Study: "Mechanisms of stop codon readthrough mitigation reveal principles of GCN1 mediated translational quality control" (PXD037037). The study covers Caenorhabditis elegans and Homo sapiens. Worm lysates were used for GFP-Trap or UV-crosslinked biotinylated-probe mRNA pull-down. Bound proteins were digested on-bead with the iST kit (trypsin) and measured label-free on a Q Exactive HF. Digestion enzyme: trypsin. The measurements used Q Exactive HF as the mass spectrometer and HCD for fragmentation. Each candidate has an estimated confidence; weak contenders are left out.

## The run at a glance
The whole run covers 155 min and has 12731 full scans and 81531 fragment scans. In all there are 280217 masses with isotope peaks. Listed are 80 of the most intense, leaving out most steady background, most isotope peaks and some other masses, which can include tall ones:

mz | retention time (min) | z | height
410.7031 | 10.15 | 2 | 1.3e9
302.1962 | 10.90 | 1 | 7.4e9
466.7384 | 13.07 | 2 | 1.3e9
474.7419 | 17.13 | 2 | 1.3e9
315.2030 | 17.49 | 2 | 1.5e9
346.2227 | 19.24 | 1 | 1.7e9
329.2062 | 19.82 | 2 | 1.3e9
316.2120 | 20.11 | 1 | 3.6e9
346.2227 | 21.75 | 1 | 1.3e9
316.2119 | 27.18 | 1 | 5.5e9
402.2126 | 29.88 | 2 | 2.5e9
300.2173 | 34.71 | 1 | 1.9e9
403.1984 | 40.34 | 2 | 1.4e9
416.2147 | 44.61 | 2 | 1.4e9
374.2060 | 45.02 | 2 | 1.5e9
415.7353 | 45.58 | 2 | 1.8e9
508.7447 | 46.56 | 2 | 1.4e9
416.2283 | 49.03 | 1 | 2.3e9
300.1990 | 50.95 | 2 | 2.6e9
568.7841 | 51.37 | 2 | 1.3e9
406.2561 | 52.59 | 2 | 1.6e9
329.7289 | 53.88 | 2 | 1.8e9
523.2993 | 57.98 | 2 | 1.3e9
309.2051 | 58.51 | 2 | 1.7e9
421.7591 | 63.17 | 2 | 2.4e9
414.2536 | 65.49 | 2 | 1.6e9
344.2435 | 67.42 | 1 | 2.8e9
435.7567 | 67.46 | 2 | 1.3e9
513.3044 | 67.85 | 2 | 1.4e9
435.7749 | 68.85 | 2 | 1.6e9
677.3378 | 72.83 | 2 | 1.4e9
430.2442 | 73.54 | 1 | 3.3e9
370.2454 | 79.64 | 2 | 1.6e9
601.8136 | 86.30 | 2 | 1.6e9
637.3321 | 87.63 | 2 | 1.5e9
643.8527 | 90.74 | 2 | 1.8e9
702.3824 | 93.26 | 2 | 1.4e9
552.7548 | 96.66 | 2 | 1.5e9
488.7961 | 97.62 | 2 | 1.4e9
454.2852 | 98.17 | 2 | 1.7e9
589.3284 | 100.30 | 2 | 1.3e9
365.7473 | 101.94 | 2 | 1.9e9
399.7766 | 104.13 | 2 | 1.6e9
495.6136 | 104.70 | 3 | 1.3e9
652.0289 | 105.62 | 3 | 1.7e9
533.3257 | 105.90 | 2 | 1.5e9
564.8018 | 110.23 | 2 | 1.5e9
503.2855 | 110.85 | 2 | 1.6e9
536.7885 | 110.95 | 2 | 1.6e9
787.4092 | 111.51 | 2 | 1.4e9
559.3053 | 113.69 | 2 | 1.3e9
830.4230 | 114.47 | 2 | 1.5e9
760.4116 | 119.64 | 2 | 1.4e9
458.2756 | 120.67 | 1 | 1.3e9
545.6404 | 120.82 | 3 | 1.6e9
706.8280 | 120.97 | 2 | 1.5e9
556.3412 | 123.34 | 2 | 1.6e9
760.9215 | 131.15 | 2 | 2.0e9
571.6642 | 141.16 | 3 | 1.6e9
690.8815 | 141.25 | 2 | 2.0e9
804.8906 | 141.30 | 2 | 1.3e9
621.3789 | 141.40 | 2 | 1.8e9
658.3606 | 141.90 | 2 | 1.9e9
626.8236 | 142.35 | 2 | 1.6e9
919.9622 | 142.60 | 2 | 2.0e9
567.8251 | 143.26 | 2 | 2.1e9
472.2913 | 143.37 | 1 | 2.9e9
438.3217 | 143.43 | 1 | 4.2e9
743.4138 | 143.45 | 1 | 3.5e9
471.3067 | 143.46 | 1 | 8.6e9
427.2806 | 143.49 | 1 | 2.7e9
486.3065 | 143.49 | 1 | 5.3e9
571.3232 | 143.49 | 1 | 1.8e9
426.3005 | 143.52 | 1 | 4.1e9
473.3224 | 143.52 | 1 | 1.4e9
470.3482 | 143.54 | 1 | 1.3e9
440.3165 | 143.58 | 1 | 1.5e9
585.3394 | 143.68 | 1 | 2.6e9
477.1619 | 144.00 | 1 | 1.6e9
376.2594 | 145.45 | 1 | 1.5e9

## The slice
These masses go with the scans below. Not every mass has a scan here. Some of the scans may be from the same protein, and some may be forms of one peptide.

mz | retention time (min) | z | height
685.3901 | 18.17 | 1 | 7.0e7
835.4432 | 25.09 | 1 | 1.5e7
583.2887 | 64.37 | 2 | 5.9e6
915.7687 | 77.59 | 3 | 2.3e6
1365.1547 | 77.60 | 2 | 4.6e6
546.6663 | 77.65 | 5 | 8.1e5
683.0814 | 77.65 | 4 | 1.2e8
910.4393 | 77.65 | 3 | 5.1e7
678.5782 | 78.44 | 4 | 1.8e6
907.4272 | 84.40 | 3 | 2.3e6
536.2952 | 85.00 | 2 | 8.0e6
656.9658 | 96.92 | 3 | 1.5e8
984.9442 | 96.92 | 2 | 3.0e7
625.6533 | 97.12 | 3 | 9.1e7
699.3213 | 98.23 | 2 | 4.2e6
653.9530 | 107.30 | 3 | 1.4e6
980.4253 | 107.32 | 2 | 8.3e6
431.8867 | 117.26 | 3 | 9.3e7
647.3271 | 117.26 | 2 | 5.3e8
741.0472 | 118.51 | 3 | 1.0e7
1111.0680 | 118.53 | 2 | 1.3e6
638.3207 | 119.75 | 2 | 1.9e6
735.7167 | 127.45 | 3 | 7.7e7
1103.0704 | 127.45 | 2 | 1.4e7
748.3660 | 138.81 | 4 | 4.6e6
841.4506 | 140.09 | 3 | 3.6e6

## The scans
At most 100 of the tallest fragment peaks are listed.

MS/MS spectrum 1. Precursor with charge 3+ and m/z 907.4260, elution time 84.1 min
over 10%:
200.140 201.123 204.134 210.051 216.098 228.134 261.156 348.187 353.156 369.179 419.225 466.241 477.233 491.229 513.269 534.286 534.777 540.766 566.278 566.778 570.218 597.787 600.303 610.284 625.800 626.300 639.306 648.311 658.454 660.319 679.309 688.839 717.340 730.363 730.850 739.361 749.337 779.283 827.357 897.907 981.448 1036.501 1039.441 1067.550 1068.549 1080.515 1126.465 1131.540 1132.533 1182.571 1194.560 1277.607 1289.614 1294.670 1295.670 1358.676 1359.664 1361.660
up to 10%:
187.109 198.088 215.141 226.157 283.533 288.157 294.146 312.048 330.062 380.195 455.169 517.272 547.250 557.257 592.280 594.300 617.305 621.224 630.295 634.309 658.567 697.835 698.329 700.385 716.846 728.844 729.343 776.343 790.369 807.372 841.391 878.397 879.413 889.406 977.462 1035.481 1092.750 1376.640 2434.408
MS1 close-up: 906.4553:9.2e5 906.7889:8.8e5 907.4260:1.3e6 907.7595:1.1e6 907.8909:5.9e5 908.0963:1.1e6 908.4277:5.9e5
Call: TNHIGHTGYVNTVTVSPDGSLC[+47.9847]ASGGK, probability 0.90
Protein: Small ribosomal subunit protein RACK1 (rack-1, Q21215)
Ion assignments: y4 = 348.19, b12-18^2+ = 639.31, y11 = 1039.44, y5 = 419.23, b14-18^2+ = 739.36, b12^2+ = 648.31, b11^2+ = 597.79, y3 = 261.16, b3 = 353.16, b10 = 1080.52, b13-18^2+ = 688.84, y6 = 570.22, b10^2+ = 540.77, b9^2+ = 491.23, y12 = 1126.47, b9 = 981.45, b2 = 216.10, y9 = 827.36, b6 = 660.32, b4 = 466.24, b11 = 1194.56, b12-18 = 1277.61, y2 = 204.13, internal-TVS = 288.16, b13^2+ = 697.84, y2-17 = 187.11, b2-18 = 198.09

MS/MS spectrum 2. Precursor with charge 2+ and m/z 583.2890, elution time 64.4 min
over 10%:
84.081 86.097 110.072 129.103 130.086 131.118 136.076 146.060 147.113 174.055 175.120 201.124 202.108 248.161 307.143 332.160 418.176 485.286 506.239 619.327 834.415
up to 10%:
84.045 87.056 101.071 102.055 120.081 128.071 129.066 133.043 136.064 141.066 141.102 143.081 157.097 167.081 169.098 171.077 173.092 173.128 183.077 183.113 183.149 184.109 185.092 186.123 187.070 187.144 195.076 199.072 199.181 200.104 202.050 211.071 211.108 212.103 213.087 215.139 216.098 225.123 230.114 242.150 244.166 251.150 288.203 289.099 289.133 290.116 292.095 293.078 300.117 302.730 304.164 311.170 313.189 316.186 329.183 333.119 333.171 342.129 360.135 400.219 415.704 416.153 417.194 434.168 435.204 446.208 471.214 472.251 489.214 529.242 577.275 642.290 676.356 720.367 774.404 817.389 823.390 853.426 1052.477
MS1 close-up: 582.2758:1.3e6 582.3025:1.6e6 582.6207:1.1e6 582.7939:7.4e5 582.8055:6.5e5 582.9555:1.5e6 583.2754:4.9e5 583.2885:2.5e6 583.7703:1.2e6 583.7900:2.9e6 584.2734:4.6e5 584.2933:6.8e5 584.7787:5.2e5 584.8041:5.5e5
Call: LW[+31.9898]NTLAQC[+57.0215]K, probability 0.90
Protein: Small ribosomal subunit protein RACK1 (rack-1, Q21215)
Ion assignments: imm(L/I) = 86.10, y2 = 307.14, y4 = 506.24, y1 = 147.11, y1-18 = 129.10, y7 = 834.42, imm(K-17) = 84.08, y1-17 = 130.09, b2 = 332.16, y3-17 = 418.18, y5 = 619.33, y3 = 435.20, imm(Q) = 101.07, imm(Q-17) = 84.05, y3-18 = 417.19, imm(N) = 87.06, y6 = 720.37, y7-17 = 817.39, internal-NTLA = 400.22, internal-AQC[+57.0215] = 360.14, a2 = 304.16, y8 = 1052.48, y2-18 = 289.13, b3 = 446.21, internal-NTL = 329.18, imm(C(cam)) = 133.04, internal-W[+31.9898]NT-18 = 416.15, internal-NTL-18 = 311.17, internal-W[+31.9898]NT = 434.17, y2-17 = 290.12, internal-LAQ = 313.19, y4-17 = 489.21, b4-18 = 529.24

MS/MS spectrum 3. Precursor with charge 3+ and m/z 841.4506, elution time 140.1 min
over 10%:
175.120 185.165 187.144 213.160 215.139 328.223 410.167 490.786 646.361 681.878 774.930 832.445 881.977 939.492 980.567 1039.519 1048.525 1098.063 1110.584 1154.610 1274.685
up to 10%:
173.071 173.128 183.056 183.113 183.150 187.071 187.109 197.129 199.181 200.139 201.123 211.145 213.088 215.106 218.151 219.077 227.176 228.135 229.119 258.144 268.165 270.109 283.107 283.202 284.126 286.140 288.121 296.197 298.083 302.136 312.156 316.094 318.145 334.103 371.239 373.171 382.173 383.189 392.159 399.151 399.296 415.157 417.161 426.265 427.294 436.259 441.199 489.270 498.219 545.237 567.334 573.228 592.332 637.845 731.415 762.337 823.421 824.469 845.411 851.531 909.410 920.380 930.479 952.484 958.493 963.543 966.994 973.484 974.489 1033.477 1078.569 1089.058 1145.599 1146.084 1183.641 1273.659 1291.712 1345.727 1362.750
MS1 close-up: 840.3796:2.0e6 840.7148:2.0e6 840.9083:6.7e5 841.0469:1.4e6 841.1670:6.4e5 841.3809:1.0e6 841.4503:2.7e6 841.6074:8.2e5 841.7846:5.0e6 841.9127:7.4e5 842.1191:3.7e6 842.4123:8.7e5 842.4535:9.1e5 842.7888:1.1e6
Call: TILVW[+31.9898]DVDSVAPVDEGPIGRPVR, probability 0.90
Protein: Small ribosomal subunit protein RACK1 (rack-1, Q21215)
Ion assignments: b2 = 215.14, a2 = 187.14, y18^2+ = 939.49, y15^2+ = 774.93, b3 = 328.22, y19^2+ = 1048.53, y9^2+ = 490.79, y17^2+ = 881.98, y16^2+ = 832.45, y13^2+ = 681.88, y12^2+ = 646.36, y9 = 980.57, y19-18^2+ = 1039.52, y20^2+ = 1098.06, internal-LV-28 = 185.17, y1 = 175.12, y21^2+ = 1154.61, internal-LV = 213.16, y12-17 = 1274.69, y3 = 371.24, y14^2+ = 731.42, y8 = 851.53, internal-W[+31.9898]D = 334.10, y8^2+ = 426.27, internal-SVA = 258.14, y12 = 1291.71, internal-SV = 187.11, b4 = 427.29, internal-PI-28 = 183.15, internal-VW[+31.9898] = 318.15, b2-18 = 197.13, y13-17 = 1345.73, internal-IL = 227.18, internal-PVDEG = 498.22, y20-18^2+ = 1089.06, y21-18^2+ = 1145.60, internal-PVD = 312.16, internal-PI = 211.15, a4 = 399.30, internal-IL-28 = 199.18, internal-EGP = 284.13, internal-DEGP = 399.15, y18-18^2+ = 930.48, y21-17^2+ = 1146.08, internal-VAP = 268.17, b8 = 974.49, y9-17 = 963.54, internal-DVDS = 417.16, y12-17^2+ = 637.85, internal-VDS = 302.14, internal-DSVA = 373.17, y10-17 = 1078.57, y5-17 = 567.33, y13 = 1362.75, internal-PVDE = 441.20, internal-EG = 187.07

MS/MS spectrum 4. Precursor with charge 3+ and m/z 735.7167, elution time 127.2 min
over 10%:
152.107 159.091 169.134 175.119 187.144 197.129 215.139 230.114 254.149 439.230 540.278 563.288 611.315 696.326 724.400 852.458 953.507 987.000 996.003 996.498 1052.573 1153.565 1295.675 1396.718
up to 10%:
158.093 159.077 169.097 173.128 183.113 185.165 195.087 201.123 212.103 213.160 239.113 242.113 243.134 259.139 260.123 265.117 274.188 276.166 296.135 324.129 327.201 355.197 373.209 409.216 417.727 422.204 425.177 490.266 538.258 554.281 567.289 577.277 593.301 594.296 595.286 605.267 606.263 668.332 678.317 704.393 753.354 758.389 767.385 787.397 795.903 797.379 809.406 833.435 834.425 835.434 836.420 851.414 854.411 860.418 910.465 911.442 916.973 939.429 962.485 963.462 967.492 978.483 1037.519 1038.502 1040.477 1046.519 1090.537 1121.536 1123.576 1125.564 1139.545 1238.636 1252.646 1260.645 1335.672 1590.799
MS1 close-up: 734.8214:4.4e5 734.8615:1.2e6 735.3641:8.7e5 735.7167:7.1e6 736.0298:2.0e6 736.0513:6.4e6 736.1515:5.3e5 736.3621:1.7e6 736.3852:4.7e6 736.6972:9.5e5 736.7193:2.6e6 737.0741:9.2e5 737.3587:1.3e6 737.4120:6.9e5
Call: LTGTLEGHTGWVTQIATYTR, probability 0.99
Protein: Small ribosomal subunit protein RACK1 (rack-1, Q21215)
Ion assignments: y5 = 611.32, y6 = 724.40, y8 = 953.51, a2 = 187.14, y7 = 852.46, y4 = 540.28, b2 = 215.14, y11 = 1295.68, y12 = 1396.72, y9 = 1052.57, y1 = 175.12, internal-TQ = 230.11, y18^2+ isotope = 996.50, b3-18 = 254.15, y3 = 439.23, b11 = 1153.57, b2-18 = 197.13, y18^2+ = 996.00, imm(W) = 159.09, y18-18^2+ = 987.00, internal-VT = 201.12, y7-17 = 835.43, y13-18^2+ = 758.39, y13^2+ = 767.39, y2-17 = 259.14, b12 = 1252.65, b4-18 = 355.20, b10 = 967.49, b4 = 373.21, y14 = 1590.80, y19^2+ = 1046.52, b16^2+ = 833.44, y2 = 276.17, internal-TGT = 260.12, y15-18^2+ = 851.41, internal-GH = 195.09, a11 = 1125.56, b13-18 = 1335.67, y7-18^2+ = 417.73, b9 = 910.47, internal-VT-28 = 173.13, y15^2+ = 860.42, internal-GHT = 296.14, internal-TQ-18 = 212.10, internal-TGT-18 = 242.11, b13-18^2+ = 668.33, internal-TG = 159.08, internal-EGH = 324.13, y3-17 = 422.20, y5-18 = 593.30, y14^2+ = 795.90, internal-HT = 239.11, internal-LE = 243.13, y19-18^2+ = 1037.52, y1-17 = 158.09, internal-TY = 265.12, b8 = 809.41, y14-17^2+ = 787.40, y5-17 = 594.30, internal-EGHT = 425.18, y16^2+ = 916.97, internal-VT-18 = 183.11

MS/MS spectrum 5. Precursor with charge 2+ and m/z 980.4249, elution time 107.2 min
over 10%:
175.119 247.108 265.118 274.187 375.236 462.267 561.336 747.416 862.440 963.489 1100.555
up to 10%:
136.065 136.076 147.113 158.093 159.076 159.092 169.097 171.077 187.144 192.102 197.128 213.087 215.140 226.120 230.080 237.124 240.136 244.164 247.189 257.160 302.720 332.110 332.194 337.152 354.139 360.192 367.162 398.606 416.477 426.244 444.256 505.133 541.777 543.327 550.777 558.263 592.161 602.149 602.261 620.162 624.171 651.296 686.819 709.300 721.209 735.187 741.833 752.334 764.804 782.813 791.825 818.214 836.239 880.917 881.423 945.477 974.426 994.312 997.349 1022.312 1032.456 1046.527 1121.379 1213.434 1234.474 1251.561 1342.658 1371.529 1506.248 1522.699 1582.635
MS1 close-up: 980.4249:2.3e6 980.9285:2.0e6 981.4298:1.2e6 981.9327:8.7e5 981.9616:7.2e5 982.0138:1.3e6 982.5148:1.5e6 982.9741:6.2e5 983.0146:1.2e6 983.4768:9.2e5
Call: YTITDDC[+47.9847]HTDWVSTVR, probability 0.90
Protein: Small ribosomal subunit protein RACK1 (rack-1, Q21215)
Ion assignments: y4 = 462.27, y5 = 561.34, y6 = 747.42, y1 = 175.12, y8 = 963.49, y3 = 375.24, y2 = 274.19, y7 = 862.44, b2 = 265.12, y9 = 1100.56, b2-18 = 247.11, a2 = 237.12, imm(Y) = 136.08, b3-18 = 360.19, y9^2+ = 550.78, internal-TI = 215.14, internal-TI-28 = 187.14, y4-18 = 444.26, y9-18^2+ = 541.78, y8-18 = 945.48, internal-DC[+47.9847]HT = 505.13, internal-HTD = 354.14, b10 = 1213.43, y13^2+ = 791.83, y1-17 = 158.09, internal-TDD = 332.11, internal-TI-18 = 197.13, y13 = 1582.64, imm(W) = 159.09, b8 = 997.35, y13-18^2+ = 782.81, b6 = 709.30, y2-17 = 257.16, y5-18 = 543.33

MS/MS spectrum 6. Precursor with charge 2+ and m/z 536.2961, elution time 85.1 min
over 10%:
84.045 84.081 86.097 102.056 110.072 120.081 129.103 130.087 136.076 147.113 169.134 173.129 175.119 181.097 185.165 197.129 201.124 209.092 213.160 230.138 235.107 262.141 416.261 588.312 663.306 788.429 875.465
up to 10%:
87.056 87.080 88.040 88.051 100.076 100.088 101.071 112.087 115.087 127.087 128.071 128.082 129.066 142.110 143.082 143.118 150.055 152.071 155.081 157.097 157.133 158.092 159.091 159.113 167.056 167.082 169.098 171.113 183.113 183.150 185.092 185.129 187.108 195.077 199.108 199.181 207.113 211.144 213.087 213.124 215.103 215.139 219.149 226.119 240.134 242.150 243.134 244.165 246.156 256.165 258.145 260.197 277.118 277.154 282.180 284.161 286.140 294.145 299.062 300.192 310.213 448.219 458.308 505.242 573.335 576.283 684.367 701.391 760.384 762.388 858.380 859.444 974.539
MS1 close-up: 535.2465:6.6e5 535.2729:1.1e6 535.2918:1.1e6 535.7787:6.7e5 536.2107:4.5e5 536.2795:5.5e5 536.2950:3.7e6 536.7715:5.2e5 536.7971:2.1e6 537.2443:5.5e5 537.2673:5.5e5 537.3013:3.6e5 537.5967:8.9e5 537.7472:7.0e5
Call: PVIVSAGWDK, probability 0.99
Protein: Small ribosomal subunit protein RACK1 (rack-1, Q21215)
Ion assignments: imm(L/I) = 86.10, a2 = 169.13, y1 = 147.11, b2 = 197.13, imm(K-17) = 84.08, y1-18 = 129.10, y1-17 = 130.09, y6 = 663.31, y2 = 262.14, y8 = 875.47, y7 = 762.39, internal-IVS-18 = 282.18, internal-IVS = 300.19, y4 = 505.24, b3 = 310.21, y5 = 576.28, imm(D) = 88.04, y3 = 448.22, imm(W) = 159.09, y9 = 974.54, internal-VSA-18 = 240.13, internal-VSA = 258.15

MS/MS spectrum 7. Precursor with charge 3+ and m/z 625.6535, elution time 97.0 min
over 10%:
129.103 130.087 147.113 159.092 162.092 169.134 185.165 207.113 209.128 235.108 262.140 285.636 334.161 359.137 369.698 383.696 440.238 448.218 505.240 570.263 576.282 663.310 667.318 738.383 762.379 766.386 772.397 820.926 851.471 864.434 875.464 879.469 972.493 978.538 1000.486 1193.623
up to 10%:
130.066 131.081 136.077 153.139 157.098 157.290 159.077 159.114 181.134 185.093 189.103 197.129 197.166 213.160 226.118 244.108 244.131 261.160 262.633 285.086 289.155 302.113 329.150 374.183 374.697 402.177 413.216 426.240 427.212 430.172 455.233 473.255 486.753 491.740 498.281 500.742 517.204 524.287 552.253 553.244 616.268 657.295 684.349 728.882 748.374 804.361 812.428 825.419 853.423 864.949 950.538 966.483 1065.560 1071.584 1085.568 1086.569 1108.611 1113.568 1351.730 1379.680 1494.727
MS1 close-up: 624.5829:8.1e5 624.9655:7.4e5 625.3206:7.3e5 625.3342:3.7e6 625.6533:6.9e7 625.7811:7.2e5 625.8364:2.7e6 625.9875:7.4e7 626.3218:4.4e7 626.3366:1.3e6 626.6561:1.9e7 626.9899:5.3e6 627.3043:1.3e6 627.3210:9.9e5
Against scan 6, this peptide measures about 803.36 Da heavier. Shared peaks include scan 6's y1, y2, y3, y4, y5, y6, y7 and y8. Shifted by that mass: that scan's b2 to 1000.49 (b9 here), b3 to 1113.57 (b10 here).
Call: FSPSNRDPVIVSAGWDK, probability 0.99
Protein: Small ribosomal subunit protein RACK1 (rack-1, Q21215)
Ion assignments: a2 = 207.11, y6 = 663.31, y7 = 762.38, y2 = 262.14, imm(W) = 159.09, y15^2+ = 820.93, y4 = 505.24, internal-PSNRD = 570.26, b2 = 235.11, y8 = 875.46, y5 = 576.28, y1 = 147.11, y1-18 = 129.10, y3 = 448.22, internal-PSNRDP = 667.32, b9 = 1000.49, internal-VI-28 = 185.17, internal-GWD = 359.14, y14^2+ = 772.40, internal-PV-28 = 169.13, a9 = 972.49, y1-17 = 130.09, y16^2+ = 864.43, internal-GW = 244.11, b7 = 804.36, y2-18 = 244.13, y10 = 1071.58, internal-PV = 197.13, b10 = 1113.57, internal-VI = 213.16, internal-PSNR = 455.23, y13^2+ = 728.88, internal-AGWD = 430.17, internal-SP = 185.09, b9^2+ = 500.74, internal-SP-28 = 157.10, internal-SA = 159.08, a10 isotope = 1086.57, a10 = 1085.57, b9-18^2+ = 491.74, internal-WD = 302.11, internal-SAGW = 402.18, internal-SA-28 = 131.08

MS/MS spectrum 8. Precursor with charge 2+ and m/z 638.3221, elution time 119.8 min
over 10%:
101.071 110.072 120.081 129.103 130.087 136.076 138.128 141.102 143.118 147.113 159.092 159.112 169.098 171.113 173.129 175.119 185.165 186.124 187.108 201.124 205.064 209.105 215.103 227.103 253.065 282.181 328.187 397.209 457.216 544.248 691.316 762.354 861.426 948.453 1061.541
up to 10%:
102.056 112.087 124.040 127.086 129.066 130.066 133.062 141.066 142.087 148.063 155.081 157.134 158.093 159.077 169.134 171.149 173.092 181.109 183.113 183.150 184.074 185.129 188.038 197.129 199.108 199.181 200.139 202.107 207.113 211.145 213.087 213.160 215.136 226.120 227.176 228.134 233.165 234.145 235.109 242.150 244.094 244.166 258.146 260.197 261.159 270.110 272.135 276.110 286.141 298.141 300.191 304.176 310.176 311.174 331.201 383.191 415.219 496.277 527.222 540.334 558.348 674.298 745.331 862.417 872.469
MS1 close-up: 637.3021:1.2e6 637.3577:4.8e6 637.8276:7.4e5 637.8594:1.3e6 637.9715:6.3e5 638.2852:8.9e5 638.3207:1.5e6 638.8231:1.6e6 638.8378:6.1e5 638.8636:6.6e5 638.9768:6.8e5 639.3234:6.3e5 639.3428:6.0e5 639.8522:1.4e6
Call: DVLSVAFSAD[-18.0106]NR, probability 0.85
Protein: Small ribosomal subunit protein RACK1 (rack-1, Q21215)
Ion assignments: b2 = 215.10, a2 = 187.11, y7 = 762.35, imm(F) = 120.08, y6 = 691.32, y9 = 948.45, b4-18 = 397.21, y5 = 544.25, internal-LS-28 = 173.13, internal-LS = 201.12, b3 = 328.19, y1 = 175.12, y8 = 861.43, internal-VL-28 = 185.17, internal-VA-28 = 143.12, internal-VA = 171.11, y4 = 457.22, y10 = 1061.54, internal-VL = 213.16, b4 = 415.22, y1-17 = 158.09, b5-18 = 496.28, y2-17 = 272.14, internal-LS-18 = 183.11, imm(R-17) = 112.09, internal-SVA = 258.15, b3-18 = 310.18, y7-17 = 745.33, internal-SA = 159.08, y5-17 = 527.22, internal-FS-28 = 207.11, internal-FS = 235.11, internal-SA-18 = 141.07, a3 = 300.19

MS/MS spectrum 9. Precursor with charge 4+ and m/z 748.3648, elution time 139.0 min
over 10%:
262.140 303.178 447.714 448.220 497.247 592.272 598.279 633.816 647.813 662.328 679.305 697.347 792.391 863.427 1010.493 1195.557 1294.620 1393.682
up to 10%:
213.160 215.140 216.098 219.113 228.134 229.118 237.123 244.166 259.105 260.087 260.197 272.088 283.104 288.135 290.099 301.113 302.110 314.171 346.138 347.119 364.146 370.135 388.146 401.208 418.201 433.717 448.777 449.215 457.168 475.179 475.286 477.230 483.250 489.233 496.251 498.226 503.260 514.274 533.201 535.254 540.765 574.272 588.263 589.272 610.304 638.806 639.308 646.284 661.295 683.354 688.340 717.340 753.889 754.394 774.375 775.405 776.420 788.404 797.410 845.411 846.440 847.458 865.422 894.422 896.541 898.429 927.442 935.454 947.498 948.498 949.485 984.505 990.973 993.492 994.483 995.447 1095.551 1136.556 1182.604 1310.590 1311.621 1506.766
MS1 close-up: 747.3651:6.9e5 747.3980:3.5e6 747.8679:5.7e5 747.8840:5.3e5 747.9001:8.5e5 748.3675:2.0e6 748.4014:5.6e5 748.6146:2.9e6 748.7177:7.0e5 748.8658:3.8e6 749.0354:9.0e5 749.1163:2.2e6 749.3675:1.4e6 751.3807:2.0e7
Call: SLTGHNHFVSDVVISSDGQFALSGSWDK, probability 0.99
Protein: Small ribosomal subunit protein RACK1 (rack-1, Q21215)
Ion assignments: b11^2+ = 598.28, b12^2+ = 647.81, y6 = 679.31, b13^2+ = 697.35, y7 = 792.39, y8 = 863.43, y5 = 592.27, y9 = 1010.49, y2 = 262.14, y3 = 448.22, b11 = 1195.56, b9^2+ = 497.25, b12 = 1294.62, b13 = 1393.68, b8^2+ = 447.71, b14^2+ isotope = 754.39, b9 = 993.49, b11-18^2+ = 589.27, b14^2+ = 753.89, b14 = 1506.77, y4 = 535.25, b8 = 894.42, internal-DGQ = 301.11, internal-SSD-18 = 272.09, internal-FA = 219.11, y3-17^2+ = 216.10, b15-18^2+ = 788.40, b19^2+ = 990.97, internal-VI = 213.16, b15^2+ = 797.41, internal-DVV = 314.17, b10^2+ = 540.77, b12-18^2+ isotope = 639.31, internal-SDGQ = 388.15, y7-18 = 774.38, internal-SSD = 290.10, internal-SSDG = 347.12, b12-18^2+ = 638.81, b13-18^2+ = 688.34, y6-18 = 661.30, internal-LT = 215.14, b17^2+ = 898.43, b5 = 496.25, internal-SDG = 260.09, y12 = 1310.59, y8-18 = 845.41

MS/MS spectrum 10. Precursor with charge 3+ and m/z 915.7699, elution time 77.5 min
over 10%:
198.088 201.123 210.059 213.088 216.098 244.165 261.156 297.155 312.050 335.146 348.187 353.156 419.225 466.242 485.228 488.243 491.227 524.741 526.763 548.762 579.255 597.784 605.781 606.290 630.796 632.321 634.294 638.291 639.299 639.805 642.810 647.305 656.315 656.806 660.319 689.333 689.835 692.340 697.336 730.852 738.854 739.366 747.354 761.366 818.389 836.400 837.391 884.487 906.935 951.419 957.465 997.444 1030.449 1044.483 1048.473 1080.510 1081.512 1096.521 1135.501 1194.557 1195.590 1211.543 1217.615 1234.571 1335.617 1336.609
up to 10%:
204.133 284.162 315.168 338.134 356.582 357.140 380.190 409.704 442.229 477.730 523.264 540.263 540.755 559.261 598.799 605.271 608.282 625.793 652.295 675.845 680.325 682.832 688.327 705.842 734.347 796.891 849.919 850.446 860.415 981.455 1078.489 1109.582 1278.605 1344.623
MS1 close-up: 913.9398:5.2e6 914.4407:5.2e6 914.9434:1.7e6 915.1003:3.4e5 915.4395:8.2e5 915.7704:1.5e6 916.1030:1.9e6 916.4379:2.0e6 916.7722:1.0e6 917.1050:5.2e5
Call: unassigned

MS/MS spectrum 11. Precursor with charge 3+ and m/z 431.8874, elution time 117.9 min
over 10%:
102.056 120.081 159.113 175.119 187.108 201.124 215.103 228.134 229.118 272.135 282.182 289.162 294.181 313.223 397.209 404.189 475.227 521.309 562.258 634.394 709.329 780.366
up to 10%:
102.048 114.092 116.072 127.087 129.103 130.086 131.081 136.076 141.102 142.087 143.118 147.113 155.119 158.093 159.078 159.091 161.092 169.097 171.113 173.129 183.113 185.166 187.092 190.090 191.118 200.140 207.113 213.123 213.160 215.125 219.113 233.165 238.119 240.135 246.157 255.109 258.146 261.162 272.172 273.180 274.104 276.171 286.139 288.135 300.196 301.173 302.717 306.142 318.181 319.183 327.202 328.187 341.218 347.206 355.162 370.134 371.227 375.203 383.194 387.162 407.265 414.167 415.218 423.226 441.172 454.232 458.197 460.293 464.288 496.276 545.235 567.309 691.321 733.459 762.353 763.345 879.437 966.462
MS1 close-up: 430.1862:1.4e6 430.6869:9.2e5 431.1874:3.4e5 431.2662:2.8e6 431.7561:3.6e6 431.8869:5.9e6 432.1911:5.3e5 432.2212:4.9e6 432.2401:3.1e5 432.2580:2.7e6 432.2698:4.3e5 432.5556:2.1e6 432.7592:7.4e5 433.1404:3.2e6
Against scan 8, the neutral mass is about 18.01 Da heavier. The peaks in common include that scan's b2, b3, b4 and y1. Shifted by that mass: that scan's y4 to 475.23, y5 to 562.26, y6 to 709.33, y7 to 780.37, y8 to 879.44.
Call: DVLSVAFSADNR, probability 0.99
Protein: Small ribosomal subunit protein RACK1 (rack-1, Q21215)
Ion assignments: imm(F) = 120.08, a2 = 187.11, internal-LS = 201.12, y2 = 289.16, y5 = 562.26, b2 = 215.10, y4 = 475.23, y3 = 404.19, b4-18 = 397.21, y2-17 = 272.14, y6 = 709.33, y7 = 780.37, y1 = 175.12, internal-SA-28 = 131.08, b3 = 328.19, internal-VL-28 = 185.17, internal-LS-28 = 173.13, b5-18 = 496.28, internal-LS-18 = 183.11, internal-VA-28 = 143.12, internal-SA = 159.08, internal-SVA = 258.15, b4 = 415.22, y7-18 = 762.35, y3-17 = 387.16, y5-17 = 545.24, internal-AF-28 = 191.12, internal-VA = 171.11, y1-17 = 158.09, internal-VL = 213.16, y9 = 966.46, internal-AF = 219.11, a3 = 300.20, y6-18 = 691.32, internal-LSVA = 371.23, internal-SAD = 274.10, y7-17 = 763.35, y4-17 = 458.20, y8 = 879.44, internal-SVA-18 = 240.14, internal-VAF = 318.18, b6-18 = 567.31, y4^2+ = 238.12

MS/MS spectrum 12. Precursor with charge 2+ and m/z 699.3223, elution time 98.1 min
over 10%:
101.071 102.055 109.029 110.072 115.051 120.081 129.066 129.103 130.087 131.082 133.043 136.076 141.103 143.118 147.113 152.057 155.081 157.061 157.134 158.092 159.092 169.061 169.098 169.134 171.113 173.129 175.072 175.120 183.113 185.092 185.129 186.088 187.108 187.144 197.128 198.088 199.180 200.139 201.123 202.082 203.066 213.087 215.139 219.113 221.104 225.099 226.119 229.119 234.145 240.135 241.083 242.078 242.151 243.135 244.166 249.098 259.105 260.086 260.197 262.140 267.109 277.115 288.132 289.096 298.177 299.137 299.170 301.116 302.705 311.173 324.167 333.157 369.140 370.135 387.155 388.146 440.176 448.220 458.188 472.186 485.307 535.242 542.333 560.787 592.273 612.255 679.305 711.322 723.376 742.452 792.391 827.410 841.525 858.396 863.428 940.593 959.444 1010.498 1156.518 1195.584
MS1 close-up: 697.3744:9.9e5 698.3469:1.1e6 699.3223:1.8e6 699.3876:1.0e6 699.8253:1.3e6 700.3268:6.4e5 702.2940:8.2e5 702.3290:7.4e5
Compared with scan 9, this peptide measures about 1592.80 Da lighter. Shared peaks include that scan's y2, y3, y5, y6, y7, y8 and y9.
Call: SDGQFALSGSWDK, probability 0.99
Protein: Small ribosomal subunit protein RACK1 (rack-1, Q21215)
Ion assignments: y6 = 679.31, y8 = 863.43, b2 = 203.07, imm(F) = 120.08, y1 = 147.11, y7 = 792.39, y9 = 1010.50, y1-18 = 129.10, imm(Q) = 101.07, y5 = 592.27, y2 = 262.14, y1-17 = 130.09, y3 = 448.22, a2 = 175.07, b4-18 = 370.14, b3 = 260.09, b4 = 388.15, imm(W) = 159.09, internal-DGQ = 301.12, b3-18 = 242.08, internal-GQF = 333.16, y11 = 1195.58

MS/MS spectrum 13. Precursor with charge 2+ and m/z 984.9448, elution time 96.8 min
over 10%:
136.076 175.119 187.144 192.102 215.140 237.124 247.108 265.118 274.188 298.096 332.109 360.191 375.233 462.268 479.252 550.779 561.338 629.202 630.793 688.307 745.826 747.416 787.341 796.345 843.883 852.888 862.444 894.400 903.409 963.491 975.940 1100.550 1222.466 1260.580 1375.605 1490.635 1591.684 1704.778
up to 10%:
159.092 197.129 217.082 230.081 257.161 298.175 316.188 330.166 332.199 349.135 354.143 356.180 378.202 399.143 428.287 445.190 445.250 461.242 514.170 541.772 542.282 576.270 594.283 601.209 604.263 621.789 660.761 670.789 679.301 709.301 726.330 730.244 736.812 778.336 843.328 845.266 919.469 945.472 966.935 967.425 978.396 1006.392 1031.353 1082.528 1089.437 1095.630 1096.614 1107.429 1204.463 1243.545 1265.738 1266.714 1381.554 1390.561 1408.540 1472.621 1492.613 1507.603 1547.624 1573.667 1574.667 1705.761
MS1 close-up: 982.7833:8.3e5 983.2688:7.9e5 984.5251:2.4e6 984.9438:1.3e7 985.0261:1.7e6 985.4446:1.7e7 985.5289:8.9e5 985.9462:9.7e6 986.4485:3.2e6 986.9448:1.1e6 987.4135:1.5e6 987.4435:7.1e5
Relative to scan 5, the neutral mass is about 9.04 Da heavier. Shared peaks include scan 5's y3, y4, y5, y6, y7, y8, y9 and y9^2+. Shifted by that mass, divided by the ion's charge: scan 5's b8 to 1006.39, b10 to 1222.47, y13 to 1591.68, y13^2+ to 796.35.
Call: YTITDDC[+57.0215]HTDWVSTVR, probability 0.99
Protein: Small ribosomal subunit protein RACK1 (rack-1, Q21215)
Ion assignments: y6 = 747.42, y8 = 963.49, y4 = 462.27, b2 = 265.12, y13^2+ = 796.35, y13 = 1591.68, y9 = 1100.55, b2-18 = 247.11, y7 = 862.44, y1 = 175.12, a2 = 237.12, y12 = 1490.64, y10 = 1260.58, b3-18 = 360.19, y11 = 1375.61, y5 = 561.34, y14^2+ = 852.89, imm(Y) = 136.08, precursor-18^2+ = 975.94, internal-TI = 215.14, y13-18^2+ = 787.34, internal-TI-28 = 187.14, y10^2+ = 630.79, y15^2+ = 903.41, y11^2+ = 688.31, y3 = 375.23, b10 = 1222.47, y12^2+ = 745.83, y14-18^2+ = 843.88, y14 = 1704.78, internal-C[+57.0215]H = 298.10, y2 = 274.19, y9^2+ = 550.78, internal-TDD = 332.11, b4 = 479.25, y15-18^2+ = 894.40, a8 = 978.40, y10-17 = 1243.55, y10-18^2+ = 621.79, y9-18^2+ = 541.77, b8 = 1006.39, y13-17 = 1574.67, y11-18^2+ = 679.30, internal-TIT = 316.19, y9-18 = 1082.53, y13-18 = 1573.67, b11 = 1408.54, y8-18 = 945.47, b12 = 1507.60, internal-DC[+57.0215]HT = 514.17, y12-18^2+ = 736.81, b4-18 = 461.24, b3 = 378.20, y2-17 = 257.16, b6 = 709.30, internal-HTD = 354.14, internal-TIT-18 = 298.18, internal-TI-18 = 197.13, b10-18 = 1204.46, internal-TD = 217.08, b5-18 = 576.27, b9-18 = 1089.44, b5 = 594.28, internal-ITD = 330.17, y12-18 = 1472.62, imm(W) = 159.09, internal-C[+57.0215]HT = 399.14

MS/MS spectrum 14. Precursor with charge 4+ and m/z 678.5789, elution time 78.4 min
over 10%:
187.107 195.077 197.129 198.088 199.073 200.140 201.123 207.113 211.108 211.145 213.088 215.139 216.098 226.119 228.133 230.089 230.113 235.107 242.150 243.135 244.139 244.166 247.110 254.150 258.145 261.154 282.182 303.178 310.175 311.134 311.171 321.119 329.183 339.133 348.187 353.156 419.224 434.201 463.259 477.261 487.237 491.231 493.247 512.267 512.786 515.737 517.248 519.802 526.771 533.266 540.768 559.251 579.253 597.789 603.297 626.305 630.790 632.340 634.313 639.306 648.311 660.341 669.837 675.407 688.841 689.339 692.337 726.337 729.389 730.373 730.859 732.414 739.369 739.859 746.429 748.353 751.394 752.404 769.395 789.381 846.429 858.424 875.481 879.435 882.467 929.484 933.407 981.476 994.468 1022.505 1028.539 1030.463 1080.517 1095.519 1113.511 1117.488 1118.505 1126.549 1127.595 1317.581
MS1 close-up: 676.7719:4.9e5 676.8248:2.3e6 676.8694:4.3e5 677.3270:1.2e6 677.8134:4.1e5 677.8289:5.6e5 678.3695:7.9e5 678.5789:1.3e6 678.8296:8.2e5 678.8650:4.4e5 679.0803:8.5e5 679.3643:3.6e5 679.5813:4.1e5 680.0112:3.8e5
Relative to scan 1, this peptide measures about 8.97 Da lighter. Shared peaks include scan 1's b9^2+, b10, b10^2+, b11^2+, b12^2+, y3, y4 and y5. Moved by the same mass: that scan's y11 to 1030.46, y12 to 1117.49.
Call: TNHIGHTGYVNTVTVSPD[-18.0106]GSLC[+57.0215]ASGGK, probability 0.60 / TNHIGHTGYVNTVTVSPDGS[-18.0106]LC[+57.0215]ASGGK, probability 0.25
Protein: Small ribosomal subunit protein RACK1 (rack-1, Q21215)
Ion assignments for the first candidate: y11 = 1030.46, b12^2+ = 648.31, b11^2+ = 597.79, b12-18^2+ = 639.31, b14-18^2+ = 739.37, y6 = 579.25, y11^2+ = 515.74, y12 = 1117.49, b9^2+ = 491.23, b10^2+ = 540.77, y12^2+ = 559.25, b2 = 216.10, internal-GSL = 258.15, y7 = 692.34, b3 = 353.16, y4 = 348.19, y2-17 = 187.11, y10 = 933.41, b10 = 1080.52, y5 = 419.22, b2-18 = 198.09, b13-17^2+ = 689.34, b2-17 = 199.07, b14-17^2+ = 739.86, b13-18^2+ = 688.84, y3 = 261.15, internal-GYVN = 434.20, b15-17^2+ = 789.38

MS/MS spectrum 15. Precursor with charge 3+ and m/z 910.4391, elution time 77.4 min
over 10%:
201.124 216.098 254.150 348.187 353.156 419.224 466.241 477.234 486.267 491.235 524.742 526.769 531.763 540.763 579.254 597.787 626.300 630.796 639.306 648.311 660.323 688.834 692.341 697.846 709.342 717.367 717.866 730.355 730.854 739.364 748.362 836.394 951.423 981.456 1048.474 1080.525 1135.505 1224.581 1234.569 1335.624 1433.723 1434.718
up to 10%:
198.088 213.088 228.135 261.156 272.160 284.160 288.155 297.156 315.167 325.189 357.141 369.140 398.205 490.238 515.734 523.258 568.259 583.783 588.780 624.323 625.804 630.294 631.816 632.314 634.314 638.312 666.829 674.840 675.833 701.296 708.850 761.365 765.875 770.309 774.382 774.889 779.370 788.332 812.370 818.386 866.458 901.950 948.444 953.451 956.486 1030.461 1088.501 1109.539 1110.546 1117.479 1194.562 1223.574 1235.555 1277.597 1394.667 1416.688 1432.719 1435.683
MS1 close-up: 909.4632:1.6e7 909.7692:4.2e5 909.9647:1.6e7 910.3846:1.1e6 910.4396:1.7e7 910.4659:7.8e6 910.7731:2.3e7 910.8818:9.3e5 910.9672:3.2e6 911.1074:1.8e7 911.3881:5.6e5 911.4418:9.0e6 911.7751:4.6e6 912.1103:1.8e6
Relative to scan 1, the neutral mass is about 9.04 Da heavier. Recurring here: scan 1's b10^2+, b11, b11^2+, b12^2+, b13^2+, y3, y4 and y5. Moved by the same mass: that scan's y6 to 579.25, y9 to 836.39, y11 to 1048.47, y12 to 1135.51.
Call: TNHIGHTGYVNTVTVSPDGSLC[+57.0215]ASGGK, probability 0.99
Protein: Small ribosomal subunit protein RACK1 (rack-1, Q21215)
Ion assignments: y11 = 1048.47, b12-18^2+ = 639.31, y12 = 1135.51, b11^2+ = 597.79, b14-18^2+ = 739.36, b12^2+ = 648.31, y14 = 1335.62, y9 = 836.39, b3 = 353.16, y6 = 579.25, b10 = 1080.53, b10^2+ = 540.76, y11^2+ = 524.74, b9^2+ = 491.24, y10 = 951.42, y13 = 1234.57, b9 = 981.46, y5 = 419.22, b4 = 466.24, b13-18^2+ = 688.83, y7 = 692.34, b2 = 216.10, b14^2+ = 748.36, b6 = 660.32, y4 = 348.19, internal-TV = 201.12, y15-17^2+ = 709.34, b10-18^2+ = 531.76, b13^2+ = 697.85, y12^2+ = 568.26, b7 = 761.37, internal-VNT-18 = 297.16, b2-18 = 198.09, y11-18 = 1030.46, b11 = 1194.56, internal-VNT = 315.17, y3 = 261.16, b13 = 1394.67, b12-18 = 1277.60, b8 = 818.39, b11-18^2+ = 588.78, internal-TVS = 288.16, b5 = 523.26, y11-18^2+ = 515.73, y12-18 = 1117.48, y8 = 779.37, internal-PD = 213.09, y15-18^2+ = 708.85, internal-SPDG = 357.14, y15-18 = 1416.69, internal-VSP = 284.16

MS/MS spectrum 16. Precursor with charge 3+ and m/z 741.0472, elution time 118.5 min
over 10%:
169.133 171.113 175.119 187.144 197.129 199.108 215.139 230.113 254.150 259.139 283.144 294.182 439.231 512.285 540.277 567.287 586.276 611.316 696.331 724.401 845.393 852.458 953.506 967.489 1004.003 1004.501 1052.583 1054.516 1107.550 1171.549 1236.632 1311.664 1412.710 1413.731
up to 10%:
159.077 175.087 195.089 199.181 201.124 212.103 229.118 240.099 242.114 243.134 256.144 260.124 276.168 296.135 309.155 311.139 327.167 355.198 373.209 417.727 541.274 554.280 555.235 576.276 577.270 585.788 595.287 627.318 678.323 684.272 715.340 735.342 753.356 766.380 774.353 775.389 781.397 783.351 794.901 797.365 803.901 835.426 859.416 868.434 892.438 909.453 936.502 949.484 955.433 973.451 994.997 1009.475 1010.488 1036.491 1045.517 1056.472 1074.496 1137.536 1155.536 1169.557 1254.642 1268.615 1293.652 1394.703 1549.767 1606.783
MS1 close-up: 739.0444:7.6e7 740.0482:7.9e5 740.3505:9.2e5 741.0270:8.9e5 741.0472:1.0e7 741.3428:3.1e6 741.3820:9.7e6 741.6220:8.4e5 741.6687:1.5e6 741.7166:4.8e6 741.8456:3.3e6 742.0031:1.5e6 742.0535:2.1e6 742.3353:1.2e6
Against scan 4, the neutral mass is about 15.99 Da heavier. Shared peaks include scan 4's y2, y3, y4, y5, y6, y7, y8 and y9. Shifted by that mass, divided by the ion's charge: scan 4's b11 to 1169.56, b12 to 1268.62, y11 to 1311.66, y12 to 1412.71, y13^2+ to 775.39.
Call: LTGTLEGHTGW[+15.9949]VTQIATYTR, probability 0.90
Protein: Small ribosomal subunit protein RACK1 (rack-1, Q21215)
Ion assignments: y5 = 611.32, y8 = 953.51, y6 = 724.40, a2 = 187.14, b2 = 215.14, y4 = 540.28, y7 = 852.46, y11 = 1311.66, y1 = 175.12, y12 = 1412.71, internal-TQ = 230.11, b3-18 = 254.15, y18^2+ isotope = 1004.50, b2-18 = 197.13, y3 = 439.23, y9 = 1052.58, y10-18 = 1236.63, y2-17 = 259.14, y18^2+ = 1004.00, y19^2+ = 1054.52, b10 = 967.49, b4-18 = 355.20, b11 = 1169.56, y18-18^2+ = 995.00, y7-17 = 835.43, b4 = 373.21, y13-18^2+ = 766.38, internal-GHT = 296.14, y13^2+ = 775.39, internal-TGT-18 = 242.11, y11-18 = 1293.65, y14^2+ = 803.90, y2 = 276.17, y15-18^2+ = 859.42, y19-18^2+ = 1045.52, internal-TG = 159.08, b10-18 = 949.48, y7-18^2+ = 417.73, internal-TQ-18 = 212.10, b9-18 = 892.44, y15^2+ = 868.43, internal-TGT = 260.12, b12 = 1268.62, internal-VT = 201.12, internal-GH = 195.09, y10 = 1254.64, b11-18^2+ = 576.28, y13 = 1549.77, y14 = 1606.78, y14-18^2+ = 794.90, internal-LE = 243.13, y12-18 = 1394.70

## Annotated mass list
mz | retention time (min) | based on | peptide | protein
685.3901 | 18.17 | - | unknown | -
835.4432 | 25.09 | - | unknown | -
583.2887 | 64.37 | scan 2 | LW[+31.9898]NTLAQC[+57.0215]K | rack-1
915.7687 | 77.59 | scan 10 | unknown | -
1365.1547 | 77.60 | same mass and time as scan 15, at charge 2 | TNHIGHTGYVNTVTVSPDGSLC[+57.0215]ASGGK | rack-1
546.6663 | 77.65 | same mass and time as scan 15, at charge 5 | TNHIGHTGYVNTVTVSPDGSLC[+57.0215]ASGGK | rack-1
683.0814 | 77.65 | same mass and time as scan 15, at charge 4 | TNHIGHTGYVNTVTVSPDGSLC[+57.0215]ASGGK | rack-1
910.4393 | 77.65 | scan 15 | TNHIGHTGYVNTVTVSPDGSLC[+57.0215]ASGGK | rack-1
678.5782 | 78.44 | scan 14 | TNHIGHTGYVNTVTVSPD[-18.0106]GSLC[+57.0215]ASGGK (site uncertain) | rack-1
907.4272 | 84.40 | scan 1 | TNHIGHTGYVNTVTVSPDGSLC[+47.9847]ASGGK | rack-1
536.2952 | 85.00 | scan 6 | PVIVSAGWDK | rack-1
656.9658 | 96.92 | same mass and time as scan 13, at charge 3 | YTITDDC[+57.0215]HTDWVSTVR | rack-1
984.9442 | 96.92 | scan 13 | YTITDDC[+57.0215]HTDWVSTVR | rack-1
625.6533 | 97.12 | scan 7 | FSPSNRDPVIVSAGWDK | rack-1
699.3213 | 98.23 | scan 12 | SDGQFALSGSWDK | rack-1
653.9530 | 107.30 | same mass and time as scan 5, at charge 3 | YTITDDC[+47.9847]HTDWVSTVR | rack-1
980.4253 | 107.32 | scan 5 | YTITDDC[+47.9847]HTDWVSTVR | rack-1
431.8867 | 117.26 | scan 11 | DVLSVAFSADNR | rack-1
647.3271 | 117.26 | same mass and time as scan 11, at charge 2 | DVLSVAFSADNR | rack-1
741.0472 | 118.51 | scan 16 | LTGTLEGHTGW[+15.9949]VTQIATYTR | rack-1
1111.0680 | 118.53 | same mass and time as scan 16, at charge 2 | LTGTLEGHTGW[+15.9949]VTQIATYTR | rack-1
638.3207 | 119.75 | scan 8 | DVLSVAFSAD[-18.0106]NR | rack-1
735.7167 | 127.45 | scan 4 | LTGTLEGHTGWVTQIATYTR | rack-1
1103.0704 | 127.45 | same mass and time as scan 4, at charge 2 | LTGTLEGHTGWVTQIATYTR | rack-1
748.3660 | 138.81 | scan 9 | SLTGHNHFVSDVVISSDGQFALSGSWDK | rack-1
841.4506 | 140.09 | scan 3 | TILVW[+31.9898]DVDSVAPVDEGPIGRPVR | rack-1

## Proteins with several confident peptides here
- Scans 1, 2, 3, 4, 5, 6, 7, 8, 9, 11, 12, 13, 14, 15 and 16: 10 peptides of Small ribosomal subunit protein RACK1 (rack-1, Q21215). These scans cover residues 8-27, 41-91, 113-124, 137-178 and 192-218 of its 325 residues.